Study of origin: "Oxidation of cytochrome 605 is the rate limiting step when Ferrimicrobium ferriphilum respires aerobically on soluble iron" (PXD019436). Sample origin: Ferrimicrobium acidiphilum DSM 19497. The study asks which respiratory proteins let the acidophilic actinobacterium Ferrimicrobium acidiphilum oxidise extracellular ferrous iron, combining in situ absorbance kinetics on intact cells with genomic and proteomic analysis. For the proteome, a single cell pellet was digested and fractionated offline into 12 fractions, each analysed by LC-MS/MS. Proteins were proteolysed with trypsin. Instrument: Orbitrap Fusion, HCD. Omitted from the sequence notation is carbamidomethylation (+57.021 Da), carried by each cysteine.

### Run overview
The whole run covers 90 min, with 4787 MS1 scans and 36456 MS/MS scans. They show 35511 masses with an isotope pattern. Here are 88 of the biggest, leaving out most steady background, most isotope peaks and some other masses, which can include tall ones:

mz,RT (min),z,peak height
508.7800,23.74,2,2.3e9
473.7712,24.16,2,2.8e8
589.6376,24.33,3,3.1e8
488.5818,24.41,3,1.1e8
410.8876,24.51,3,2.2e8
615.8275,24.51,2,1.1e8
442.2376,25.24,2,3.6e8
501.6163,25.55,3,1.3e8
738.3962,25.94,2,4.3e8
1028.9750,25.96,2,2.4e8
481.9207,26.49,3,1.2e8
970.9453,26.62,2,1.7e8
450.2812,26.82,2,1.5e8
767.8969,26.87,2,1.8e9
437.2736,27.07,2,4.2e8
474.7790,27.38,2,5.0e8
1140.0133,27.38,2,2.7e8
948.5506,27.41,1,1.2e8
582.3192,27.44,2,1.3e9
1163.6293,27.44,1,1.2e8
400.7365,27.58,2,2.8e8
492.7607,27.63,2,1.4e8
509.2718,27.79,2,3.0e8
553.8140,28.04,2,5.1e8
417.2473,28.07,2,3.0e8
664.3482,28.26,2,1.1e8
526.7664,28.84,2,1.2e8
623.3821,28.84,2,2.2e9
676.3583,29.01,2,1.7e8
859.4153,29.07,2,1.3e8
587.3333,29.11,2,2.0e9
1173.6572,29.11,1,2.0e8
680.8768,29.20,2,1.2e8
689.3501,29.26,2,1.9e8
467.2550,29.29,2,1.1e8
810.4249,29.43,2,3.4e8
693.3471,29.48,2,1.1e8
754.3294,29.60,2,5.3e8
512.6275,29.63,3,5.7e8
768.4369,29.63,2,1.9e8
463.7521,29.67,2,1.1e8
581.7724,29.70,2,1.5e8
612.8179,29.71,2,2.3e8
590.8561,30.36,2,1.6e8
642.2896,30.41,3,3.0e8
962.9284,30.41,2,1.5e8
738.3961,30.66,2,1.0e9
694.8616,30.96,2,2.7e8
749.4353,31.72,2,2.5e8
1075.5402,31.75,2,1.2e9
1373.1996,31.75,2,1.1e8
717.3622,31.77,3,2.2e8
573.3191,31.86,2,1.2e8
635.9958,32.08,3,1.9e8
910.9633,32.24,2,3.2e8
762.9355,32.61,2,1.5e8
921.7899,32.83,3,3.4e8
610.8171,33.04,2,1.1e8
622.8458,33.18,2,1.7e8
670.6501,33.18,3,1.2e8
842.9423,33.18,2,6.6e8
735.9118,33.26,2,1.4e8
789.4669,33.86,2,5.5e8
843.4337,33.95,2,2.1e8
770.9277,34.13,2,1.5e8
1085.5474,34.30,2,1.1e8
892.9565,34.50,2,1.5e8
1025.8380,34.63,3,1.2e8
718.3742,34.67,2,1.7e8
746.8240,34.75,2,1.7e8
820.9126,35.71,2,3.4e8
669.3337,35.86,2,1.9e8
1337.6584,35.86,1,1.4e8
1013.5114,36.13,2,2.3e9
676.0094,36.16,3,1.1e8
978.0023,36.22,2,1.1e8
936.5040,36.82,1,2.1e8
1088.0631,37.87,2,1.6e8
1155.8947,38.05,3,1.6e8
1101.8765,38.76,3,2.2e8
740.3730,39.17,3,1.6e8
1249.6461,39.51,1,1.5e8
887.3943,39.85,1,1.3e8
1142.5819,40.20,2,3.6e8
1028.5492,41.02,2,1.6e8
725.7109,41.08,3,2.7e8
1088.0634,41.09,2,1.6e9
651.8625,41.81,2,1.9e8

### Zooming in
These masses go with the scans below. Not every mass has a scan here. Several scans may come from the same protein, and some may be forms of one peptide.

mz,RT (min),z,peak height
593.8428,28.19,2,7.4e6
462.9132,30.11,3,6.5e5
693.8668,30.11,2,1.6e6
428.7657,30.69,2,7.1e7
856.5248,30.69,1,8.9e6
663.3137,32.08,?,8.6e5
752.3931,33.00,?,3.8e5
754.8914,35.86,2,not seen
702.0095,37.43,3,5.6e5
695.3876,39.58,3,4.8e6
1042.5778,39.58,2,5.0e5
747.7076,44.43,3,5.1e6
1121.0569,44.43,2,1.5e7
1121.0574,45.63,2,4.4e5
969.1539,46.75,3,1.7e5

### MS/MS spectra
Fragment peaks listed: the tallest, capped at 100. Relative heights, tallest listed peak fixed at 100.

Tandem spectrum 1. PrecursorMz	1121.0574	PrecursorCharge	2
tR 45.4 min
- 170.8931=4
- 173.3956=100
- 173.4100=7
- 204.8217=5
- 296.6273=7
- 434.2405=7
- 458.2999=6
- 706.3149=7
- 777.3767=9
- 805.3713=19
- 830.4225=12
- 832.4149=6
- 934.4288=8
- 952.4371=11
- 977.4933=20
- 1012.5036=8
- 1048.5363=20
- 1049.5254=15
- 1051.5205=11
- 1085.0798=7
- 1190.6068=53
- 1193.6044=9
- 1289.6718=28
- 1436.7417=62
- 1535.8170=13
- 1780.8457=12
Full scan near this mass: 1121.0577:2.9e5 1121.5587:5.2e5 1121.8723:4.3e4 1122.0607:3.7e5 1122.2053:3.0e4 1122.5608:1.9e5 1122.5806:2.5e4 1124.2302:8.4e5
Annotated peaks: 458.2999 -> y4 | 830.4225 -> y8 | 977.4933 -> y9 +F | 1048.5363 -> y10 +A | 1190.6068 -> y12 +AA | 1289.6718 -> y13 +V | 1436.7417 -> y14 +F | 1535.8170 -> y15 +V | 706.3149 -> b7 | 805.3713 -> b8 +V | 952.4371 -> b9 +F | 1051.5205 -> b10 +V | 1193.6044 -> b12 +AA | 934.4288 -> b9-H2O | 777.3767 -> a8
Peptide call: YGLGADEVFVAAAFADEGPTIK
P(correct): 90%
From: Large ribosomal subunit protein uL22 (rplV, A0A0D8FYR1)

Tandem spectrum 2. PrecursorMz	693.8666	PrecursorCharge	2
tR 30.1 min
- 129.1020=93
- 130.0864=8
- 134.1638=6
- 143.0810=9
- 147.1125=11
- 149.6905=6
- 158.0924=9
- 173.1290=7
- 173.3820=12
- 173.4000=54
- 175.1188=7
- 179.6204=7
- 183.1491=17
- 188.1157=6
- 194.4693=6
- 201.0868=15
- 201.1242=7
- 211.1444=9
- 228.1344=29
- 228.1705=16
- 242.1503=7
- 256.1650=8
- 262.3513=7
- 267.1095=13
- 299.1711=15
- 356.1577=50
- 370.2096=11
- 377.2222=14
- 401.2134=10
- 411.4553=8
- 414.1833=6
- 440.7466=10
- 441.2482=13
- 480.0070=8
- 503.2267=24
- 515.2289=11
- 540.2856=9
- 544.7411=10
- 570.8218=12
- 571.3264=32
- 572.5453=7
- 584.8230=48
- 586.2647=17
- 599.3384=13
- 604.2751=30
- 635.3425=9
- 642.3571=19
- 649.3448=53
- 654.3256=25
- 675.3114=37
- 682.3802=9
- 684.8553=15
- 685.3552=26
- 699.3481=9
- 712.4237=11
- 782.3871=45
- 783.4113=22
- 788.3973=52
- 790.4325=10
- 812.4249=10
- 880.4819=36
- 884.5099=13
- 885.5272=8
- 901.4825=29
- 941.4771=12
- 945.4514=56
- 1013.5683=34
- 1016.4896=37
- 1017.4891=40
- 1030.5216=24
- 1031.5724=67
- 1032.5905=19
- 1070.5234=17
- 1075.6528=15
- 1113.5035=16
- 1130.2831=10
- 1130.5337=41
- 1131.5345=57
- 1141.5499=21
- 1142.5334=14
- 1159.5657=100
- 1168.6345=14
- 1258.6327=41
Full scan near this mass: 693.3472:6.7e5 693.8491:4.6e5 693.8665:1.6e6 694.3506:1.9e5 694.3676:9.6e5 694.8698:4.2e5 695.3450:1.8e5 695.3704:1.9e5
Annotated peaks: 356.1577 -> y3 +HEA | 503.2267 -> y4 +F | 604.2751 -> y5 +T | 675.3114 -> y6 +A | 788.3973 -> y7 +L | 901.4825 -> y8 +I | 1030.5216 -> y9 +E | 1159.5657 -> y10 +E | 1258.6327 -> y11 +V | 228.1705 -> b2 +KV | 599.3384 -> b5 +EEI | 712.4237 -> b6 +L | 884.5099 -> b8 +AT | 1031.5724 -> b9 +F | 1168.6345 -> b10 +H | 584.8230 -> b10^2 | 649.3448 -> b11^2 +E | 201.0868 -> y2-H2O | 586.2647 -> y5-H2O | 1141.5499 -> y10-H2O | 211.1444 -> b2-NH3 | 1013.5683 -> b9-H2O | 685.3552 -> prec-NH3^2 | 267.1095 -> int. HE | 515.2289 -> int. TFHE
Peptide call: KVEEILATFHEA
P(correct): 99%
From: 2-oxoisovalerate dehydrogenase subunit alpha (bkdA, A0A0D8FVA3)

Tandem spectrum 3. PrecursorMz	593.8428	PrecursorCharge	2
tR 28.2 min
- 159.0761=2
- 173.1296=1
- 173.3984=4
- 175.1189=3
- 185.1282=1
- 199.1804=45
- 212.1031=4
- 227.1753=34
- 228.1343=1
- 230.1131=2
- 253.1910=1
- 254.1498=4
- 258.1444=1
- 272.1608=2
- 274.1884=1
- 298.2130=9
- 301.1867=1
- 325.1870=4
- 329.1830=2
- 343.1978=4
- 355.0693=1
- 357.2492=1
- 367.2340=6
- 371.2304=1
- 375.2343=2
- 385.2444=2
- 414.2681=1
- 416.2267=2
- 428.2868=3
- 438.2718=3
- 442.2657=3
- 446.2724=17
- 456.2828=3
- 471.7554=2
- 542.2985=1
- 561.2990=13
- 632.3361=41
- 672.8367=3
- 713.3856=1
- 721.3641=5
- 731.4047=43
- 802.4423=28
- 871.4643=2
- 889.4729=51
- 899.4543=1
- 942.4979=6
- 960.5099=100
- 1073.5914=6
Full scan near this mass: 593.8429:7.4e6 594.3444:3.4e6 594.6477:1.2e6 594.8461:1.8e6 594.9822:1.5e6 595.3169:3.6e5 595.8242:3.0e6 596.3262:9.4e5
Annotated peaks: 175.1189 -> y1 +R | 274.1884 -> y2 +V | 375.2343 -> y3 +T | 446.2724 -> y4 +A | 561.2990 -> y5 +N[+0.9840] | 632.3361 -> y6 +A | 731.4047 -> y7 +V | 802.4423 -> y8 +A | 889.4729 -> y9 +S | 960.5099 -> y10 +A | 1073.5914 -> y11 +L | 227.1753 -> b2 +LL | 298.2130 -> b3 +A | 385.2444 -> b4 +S | 456.2828 -> b5 +A | 871.4643 -> y9-H2O | 942.4979 -> y10-H2O | 471.7554 -> y10-H2O^2 | 367.2340 -> b4-H2O | 438.2718 -> b5-H2O | 199.1804 -> a2 | 357.2492 -> a4 | 428.2868 -> a5 | 159.0761 -> int. AS | 185.1282 -> int. LA | 212.1031 -> int. ASA-H2O | 230.1131 -> int. ASA | 254.1498 -> int. LAS-H2O | 258.1444 -> int. SAV | 272.1608 -> int. LAS | 329.1830 -> int. ASAV | 343.1978 -> int. LASA
Peptide call: LLASAVAN[+0.9840]ATVR
P(correct): 99%
From: Large ribosomal subunit protein uL22 (rplV, A0A0D8FYR1)

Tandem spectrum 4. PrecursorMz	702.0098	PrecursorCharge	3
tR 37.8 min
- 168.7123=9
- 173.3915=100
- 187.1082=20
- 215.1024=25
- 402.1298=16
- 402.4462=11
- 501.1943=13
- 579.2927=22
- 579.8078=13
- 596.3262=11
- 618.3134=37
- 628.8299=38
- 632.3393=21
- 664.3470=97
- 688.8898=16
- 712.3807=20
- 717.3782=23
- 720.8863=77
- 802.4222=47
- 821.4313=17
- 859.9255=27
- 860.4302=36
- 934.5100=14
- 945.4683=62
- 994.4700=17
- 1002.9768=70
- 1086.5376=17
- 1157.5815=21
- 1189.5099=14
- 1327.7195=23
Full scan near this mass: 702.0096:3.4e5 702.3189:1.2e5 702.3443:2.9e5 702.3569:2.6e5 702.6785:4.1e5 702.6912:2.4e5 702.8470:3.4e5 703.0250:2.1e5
Annotated peaks: 712.3807 -> y6 | 1086.5376 -> y9 +NLM[+15.9949] | 1157.5815 -> y10 +A | 579.2927 -> y10^2 | 628.8299 -> y11^2 +V | 664.3470 -> y12^2 +A | 720.8863 -> y13^2 +I | 802.4222 -> y14^2 +Y | 859.9255 -> y15^2 +D | 945.4683 -> y17^2 +GN | 1002.9768 -> y18^2 +D | 215.1024 -> b2 +VD | 501.1943 -> b5 +GND | 688.8898 -> y13-CH4SO^2 | 994.4700 -> y18-NH3^2 | 187.1082 -> a2 | 402.1298 -> int. DGND | 860.4302 -> y15^2 isotope
Peptide call: VDGNDYIAVANLM[+15.9949]HELTGR
P(correct): 99%
From: 2-oxoisovalerate dehydrogenase subunit alpha (bkdA, A0A0D8FVA3)

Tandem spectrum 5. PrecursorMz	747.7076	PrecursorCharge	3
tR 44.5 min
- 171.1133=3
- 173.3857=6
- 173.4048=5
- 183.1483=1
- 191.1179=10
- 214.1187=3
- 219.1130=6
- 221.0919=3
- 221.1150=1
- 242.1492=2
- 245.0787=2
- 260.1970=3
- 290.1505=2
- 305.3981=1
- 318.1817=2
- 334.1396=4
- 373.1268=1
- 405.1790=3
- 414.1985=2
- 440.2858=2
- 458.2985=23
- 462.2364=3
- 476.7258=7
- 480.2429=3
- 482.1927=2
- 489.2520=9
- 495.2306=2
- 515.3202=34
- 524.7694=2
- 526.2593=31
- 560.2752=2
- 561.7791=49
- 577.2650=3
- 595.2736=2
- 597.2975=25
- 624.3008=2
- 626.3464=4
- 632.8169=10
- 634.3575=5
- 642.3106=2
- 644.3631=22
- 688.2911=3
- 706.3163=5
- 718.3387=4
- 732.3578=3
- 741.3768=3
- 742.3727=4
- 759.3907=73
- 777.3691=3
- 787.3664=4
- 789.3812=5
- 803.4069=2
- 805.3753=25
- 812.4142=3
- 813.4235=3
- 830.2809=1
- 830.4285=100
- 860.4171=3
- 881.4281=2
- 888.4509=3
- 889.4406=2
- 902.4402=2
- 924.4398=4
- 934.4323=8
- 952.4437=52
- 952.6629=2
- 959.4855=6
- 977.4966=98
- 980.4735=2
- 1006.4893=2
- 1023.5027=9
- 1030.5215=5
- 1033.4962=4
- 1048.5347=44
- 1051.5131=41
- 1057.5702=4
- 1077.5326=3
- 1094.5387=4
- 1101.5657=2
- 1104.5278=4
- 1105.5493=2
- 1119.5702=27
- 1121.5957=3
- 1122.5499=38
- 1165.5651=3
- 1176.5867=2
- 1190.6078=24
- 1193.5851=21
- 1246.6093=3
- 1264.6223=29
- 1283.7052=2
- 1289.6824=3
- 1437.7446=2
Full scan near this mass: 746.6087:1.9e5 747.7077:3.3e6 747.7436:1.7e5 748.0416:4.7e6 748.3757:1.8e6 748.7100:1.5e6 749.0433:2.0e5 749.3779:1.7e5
Same neutral mass as scan 1, at another charge. Recurring here: scan 1's b10, b12, y4, y8, y9, y10, y12 and y13.
Annotated peaks: 260.1970 -> y2 +IK | 458.2985 -> y4 +PT | 515.3202 -> y5 +G | 644.3631 -> y6 +E | 759.3907 -> y7 +D | 830.4285 -> y8 +A | 977.4966 -> y9 +F | 489.2520 -> y9^2 | 1048.5347 -> y10 +A | 524.7694 -> y10^2 | 1119.5702 -> y11 +A | 1190.6078 -> y12 +A | 1289.6824 -> y13 +V | 221.0919 -> b2 +YG | 462.2364 -> b5 +LGA | 577.2650 -> b6 +D | 805.3753 -> b8 +EV | 952.4437 -> b9 +F | 1051.5131 -> b10 +V | 1122.5499 -> b11 +A | 1193.5851 -> b12 +A | 1264.6223 -> b13 +A | 440.2858 -> y4-H2O | 626.3464 -> y6-H2O | 741.3768 -> y7-H2O | 812.4142 -> y8-H2O | 959.4855 -> y9-H2O | 480.2429 -> y9-H2O^2 | 1030.5215 -> y10-H2O | 1101.5657 -> y11-H2O | 688.2911 -> b7-H2O | 787.3664 -> b8-H2O | 934.4323 -> b9-H2O | 1033.4962 -> b10-H2O | 1246.6093 -> b13-H2O | 171.1133 -> int. GL | 191.1179 -> int. AF-CO | 214.1187 -> int. AAA | 219.1130 -> int. AF | 242.1492 -> int. LGA | 245.0787 -> int. DE | 290.1505 -> int. AAF | 318.1817 -> int. FVA | 334.1396 -> int. FAD | 405.1790 -> int. AFAD
Peptide call: YGLGADEVFVAAAFADEGPTIK
P(correct): 99%
From: Large ribosomal subunit protein uL22 (rplV, A0A0D8FYR1)

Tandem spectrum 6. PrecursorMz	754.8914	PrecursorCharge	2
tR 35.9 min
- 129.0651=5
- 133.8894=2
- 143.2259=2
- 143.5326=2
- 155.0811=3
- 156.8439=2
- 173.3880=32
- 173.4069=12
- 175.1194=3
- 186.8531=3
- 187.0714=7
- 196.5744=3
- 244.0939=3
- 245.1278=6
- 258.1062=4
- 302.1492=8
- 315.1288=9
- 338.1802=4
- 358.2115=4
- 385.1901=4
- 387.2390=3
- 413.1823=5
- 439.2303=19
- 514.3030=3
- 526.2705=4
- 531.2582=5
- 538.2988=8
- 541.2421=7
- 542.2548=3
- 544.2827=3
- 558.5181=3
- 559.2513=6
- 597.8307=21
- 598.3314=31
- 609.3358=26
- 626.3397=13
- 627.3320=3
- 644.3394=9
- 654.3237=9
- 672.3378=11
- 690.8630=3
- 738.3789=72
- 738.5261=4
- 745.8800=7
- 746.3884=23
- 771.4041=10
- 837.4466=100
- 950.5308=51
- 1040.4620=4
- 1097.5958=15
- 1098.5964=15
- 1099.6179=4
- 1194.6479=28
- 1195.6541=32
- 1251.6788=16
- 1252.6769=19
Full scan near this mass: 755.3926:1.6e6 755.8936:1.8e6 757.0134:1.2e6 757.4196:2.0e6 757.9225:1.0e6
Annotated peaks: 175.1194 -> y1 +R | 338.1802 -> y2 +Y | 439.2303 -> y3 +T | 538.2988 -> y4 +V | 609.3358 -> y5 +A | 738.3789 -> y6 +E | 837.4466 -> y7 +V | 950.5308 -> y8 +L | 1097.5958 -> y9 +F | 1194.6479 -> y10 +P | 597.8307 -> y10^2 | 1251.6788 -> y11 +G | 626.3397 -> y11^2 | 690.8630 -> y12^2 +E | 129.0651 -> b2 +AG | 258.1062 -> b3 +E | 315.1288 -> b4 +G | 559.2513 -> b6 +PF | 672.3378 -> b7 +L | 771.4041 -> b8 +V | 541.2421 -> b6-H2O | 654.3237 -> b7-H2O | 531.2582 -> a6 | 644.3394 -> a7 | 745.8800 -> prec-H2O^2 | 155.0811 -> int. GP | 187.0714 -> int. GE | 244.0939 -> int. GEG | 245.1278 -> int. PF | 302.1492 -> int. GPF | 358.2115 -> int. PFL | 598.3314 -> y10^2 isotope | 1098.5964 -> y9 isotope | 1195.6541 -> y10 isotope | 1252.6769 -> y11 isotope
Peptide call: AGEGPFLVEAVTYR
P(correct): 99%
From: 2-oxoisovalerate dehydrogenase subunit alpha (bkdA, A0A0D8FVA3)

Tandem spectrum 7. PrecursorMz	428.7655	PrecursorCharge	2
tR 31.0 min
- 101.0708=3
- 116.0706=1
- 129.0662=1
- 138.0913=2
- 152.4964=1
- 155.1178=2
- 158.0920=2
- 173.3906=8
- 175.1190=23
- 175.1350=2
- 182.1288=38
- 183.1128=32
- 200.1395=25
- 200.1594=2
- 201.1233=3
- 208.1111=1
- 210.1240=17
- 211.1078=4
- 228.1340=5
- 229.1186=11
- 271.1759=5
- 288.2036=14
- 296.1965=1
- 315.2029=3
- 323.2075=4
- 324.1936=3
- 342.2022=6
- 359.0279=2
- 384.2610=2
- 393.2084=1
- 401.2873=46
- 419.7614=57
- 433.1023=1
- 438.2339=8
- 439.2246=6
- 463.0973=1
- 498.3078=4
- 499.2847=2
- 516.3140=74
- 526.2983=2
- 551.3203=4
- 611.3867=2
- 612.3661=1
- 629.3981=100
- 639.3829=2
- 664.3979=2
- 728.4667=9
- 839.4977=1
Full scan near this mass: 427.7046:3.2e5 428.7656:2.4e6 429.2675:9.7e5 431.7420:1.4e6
Annotated peaks: 175.1190 -> y1 +R | 288.2036 -> y2 +I | 401.2873 -> y3 +L | 516.3140 -> y4 +D | 629.3981 -> y5 +L | 315.2029 -> y5^2 | 728.4667 -> y6 +V | 228.1340 -> b2 +QV | 158.0920 -> y1-NH3 | 271.1759 -> y2-NH3 | 384.2610 -> y3-NH3 | 498.3078 -> y4-H2O | 499.2847 -> y4-NH3 | 611.3867 -> y5-H2O | 612.3661 -> y5-NH3 | 210.1240 -> b2-H2O | 211.1078 -> b2-NH3 | 323.2075 -> b3-H2O | 324.1936 -> b3-NH3 | 438.2339 -> b4-H2O | 551.3203 -> b5-H2O | 664.3979 -> b6-H2O | 101.0708 -> a1 | 200.1395 -> a2 | 419.7614 -> prec-H2O^2 | 201.1233 -> int. LD-CO | 229.1186 -> int. LD | 342.2022 -> int. LDL
Peptide call: QVLDLIR
P(correct): 99%
From: Large ribosomal subunit protein uL22 (rplV, A0A0D8FYR1)

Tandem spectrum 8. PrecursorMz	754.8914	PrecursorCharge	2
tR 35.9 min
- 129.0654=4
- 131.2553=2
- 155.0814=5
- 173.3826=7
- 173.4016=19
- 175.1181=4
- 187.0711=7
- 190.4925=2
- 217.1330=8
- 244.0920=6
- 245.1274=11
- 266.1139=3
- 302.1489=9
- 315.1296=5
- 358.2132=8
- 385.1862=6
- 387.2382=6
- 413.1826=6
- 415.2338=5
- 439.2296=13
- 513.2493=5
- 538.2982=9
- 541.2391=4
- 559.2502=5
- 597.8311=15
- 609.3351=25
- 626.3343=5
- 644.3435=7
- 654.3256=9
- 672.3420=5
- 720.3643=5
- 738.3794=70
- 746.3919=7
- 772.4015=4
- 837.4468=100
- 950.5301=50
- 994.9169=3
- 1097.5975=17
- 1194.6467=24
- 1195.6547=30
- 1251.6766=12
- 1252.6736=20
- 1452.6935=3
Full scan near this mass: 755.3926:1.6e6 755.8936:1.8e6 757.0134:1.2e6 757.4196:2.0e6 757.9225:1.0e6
Same precursor as scan 6 and at about the same time. Recurring here: that scan's y6, y7, y8, y9, y10, y10^2, y11 and y11^2.
Annotated peaks: 175.1181 -> y1 +R | 439.2296 -> y3 +TY | 538.2982 -> y4 +V | 609.3351 -> y5 +A | 738.3794 -> y6 +E | 837.4468 -> y7 +V | 950.5301 -> y8 +L | 1097.5975 -> y9 +F | 1194.6467 -> y10 +P | 597.8311 -> y10^2 | 1251.6766 -> y11 +G | 626.3343 -> y11^2 | 129.0654 -> b2 +AG | 315.1296 -> b4 +EG | 559.2502 -> b6 +PF | 672.3420 -> b7 +L | 720.3643 -> y6-H2O | 541.2391 -> b6-H2O | 654.3256 -> b7-H2O | 644.3435 -> a7 | 155.0814 -> int. GP | 187.0711 -> int. GE | 217.1330 -> int. PF-CO | 244.0920 -> int. GEG | 245.1274 -> int. PF | 302.1489 -> int. GPF | 358.2132 -> int. PFL | 415.2338 -> int. GPFL | 1195.6547 -> y10 isotope
Peptide call: AGEGPFLVEAVTYR
P(correct): 99%
From: 2-oxoisovalerate dehydrogenase subunit alpha (bkdA, A0A0D8FVA3)

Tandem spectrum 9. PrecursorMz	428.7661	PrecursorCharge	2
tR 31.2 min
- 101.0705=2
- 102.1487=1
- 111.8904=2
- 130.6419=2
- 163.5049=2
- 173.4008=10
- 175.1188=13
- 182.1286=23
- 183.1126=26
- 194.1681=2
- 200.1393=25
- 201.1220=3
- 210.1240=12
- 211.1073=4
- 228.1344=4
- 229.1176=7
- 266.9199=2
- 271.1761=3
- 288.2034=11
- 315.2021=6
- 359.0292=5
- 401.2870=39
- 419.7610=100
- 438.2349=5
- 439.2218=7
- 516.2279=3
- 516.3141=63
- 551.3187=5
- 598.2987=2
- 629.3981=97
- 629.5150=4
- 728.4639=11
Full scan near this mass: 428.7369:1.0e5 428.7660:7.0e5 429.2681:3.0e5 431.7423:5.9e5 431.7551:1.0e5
Same precursor as scan 7 and at about the same time. Shared peaks include scan 7's b2, y1, y2, y3, y4, y5, y5^2 and y6.
Annotated peaks: 175.1188 -> y1 +R | 288.2034 -> y2 +I | 401.2870 -> y3 +L | 516.3141 -> y4 +D | 629.3981 -> y5 +L | 315.2021 -> y5^2 | 728.4639 -> y6 +V | 228.1344 -> b2 +QV | 271.1761 -> y2-NH3 | 210.1240 -> b2-H2O | 211.1073 -> b2-NH3 | 438.2349 -> b4-H2O | 439.2218 -> b4-NH3 | 551.3187 -> b5-H2O | 101.0705 -> a1 | 200.1393 -> a2 | 419.7610 -> prec-H2O^2 | 201.1220 -> int. LD-CO | 229.1176 -> int. LD
Peptide call: QVLDLIR
P(correct): 99%
From: Large ribosomal subunit protein uL22 (rplV, A0A0D8FYR1)

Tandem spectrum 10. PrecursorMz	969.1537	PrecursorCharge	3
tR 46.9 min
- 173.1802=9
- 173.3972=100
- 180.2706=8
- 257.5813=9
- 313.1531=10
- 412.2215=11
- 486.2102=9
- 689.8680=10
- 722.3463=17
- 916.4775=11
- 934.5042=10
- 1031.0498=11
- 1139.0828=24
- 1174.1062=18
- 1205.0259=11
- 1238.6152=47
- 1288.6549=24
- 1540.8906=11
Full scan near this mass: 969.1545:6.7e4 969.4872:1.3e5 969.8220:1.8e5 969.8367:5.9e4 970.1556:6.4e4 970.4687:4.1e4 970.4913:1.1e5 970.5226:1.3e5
Annotated peaks: 722.3463 -> y6 | 934.5042 -> y8 +LV | 916.4775 -> y16^2 | 1174.1062 -> y21^2 | 1238.6152 -> y22^2 +E | 313.1531 -> b4-H2O | 412.2215 -> b5-H2O
Peptide call: GATTVEADTVEAIDKNVQELVSAM[+15.9949]LER
P(correct): 60%
From: chorismate mutase (aroH2, A0A0D8FRY2), if the peptide is right

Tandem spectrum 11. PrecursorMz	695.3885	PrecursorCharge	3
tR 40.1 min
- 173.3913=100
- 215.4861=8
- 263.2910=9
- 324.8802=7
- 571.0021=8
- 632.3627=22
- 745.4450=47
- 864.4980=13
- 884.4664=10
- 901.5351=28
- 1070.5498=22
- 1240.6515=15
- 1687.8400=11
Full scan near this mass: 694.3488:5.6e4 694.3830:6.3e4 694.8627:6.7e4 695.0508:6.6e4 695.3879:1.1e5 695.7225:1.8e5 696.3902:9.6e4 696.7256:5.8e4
Annotated peaks: 632.3627 -> y6 | 745.4450 -> y7 +L | 901.5351 -> y9 +GV | 884.4664 -> b8 | 1070.5498 -> b10 +GE | 1240.6515 -> b12 +LG
Peptide call: LDEEGKLVGELGVLSVADIK
P(correct): 90%
From: 2-oxoisovalerate dehydrogenase subunit alpha (bkdA, A0A0D8FVA3)

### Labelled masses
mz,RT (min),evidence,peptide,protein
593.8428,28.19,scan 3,LLASAVAN[+0.9840]ATVR,rplV
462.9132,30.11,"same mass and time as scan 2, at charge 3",KVEEILATFHEA,bkdA
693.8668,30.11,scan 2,KVEEILATFHEA,bkdA
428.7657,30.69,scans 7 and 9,QVLDLIR,rplV
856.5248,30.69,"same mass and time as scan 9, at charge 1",QVLDLIR,rplV
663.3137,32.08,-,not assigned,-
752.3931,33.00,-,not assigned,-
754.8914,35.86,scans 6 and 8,AGEGPFLVEAVTYR,bkdA
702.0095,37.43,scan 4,VDGNDYIAVANLM[+15.9949]HELTGR,bkdA
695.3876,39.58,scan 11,LDEEGKLVGELGVLSVADIK,bkdA
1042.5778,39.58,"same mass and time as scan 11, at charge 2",LDEEGKLVGELGVLSVADIK,bkdA
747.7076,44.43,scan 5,YGLGADEVFVAAAFADEGPTIK,rplV
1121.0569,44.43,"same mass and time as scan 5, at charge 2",YGLGADEVFVAAAFADEGPTIK,rplV
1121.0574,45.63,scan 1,YGLGADEVFVAAAFADEGPTIK,rplV
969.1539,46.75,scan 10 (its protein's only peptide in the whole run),GATTVEADTVEAIDKNVQELVSAM[+15.9949]LER (uncertain),"aroH2, if the peptide is right (rests on one peptide)"

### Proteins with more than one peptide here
- Scans 1, 3, 5, 7 and 9: 3 peptides of Large ribosomal subunit protein uL22 (rplV, A0A0D8FYR1). These scans cover residues 26-32 and 57-90 of its 262 residues.
- Scans 2, 4, 6, 8 and 11: 4 peptides of 2-oxoisovalerate dehydrogenase subunit alpha (bkdA, A0A0D8FVA3). These scans cover residues 14-33, 219-237, 240-253 and 309-320 of its 356 residues.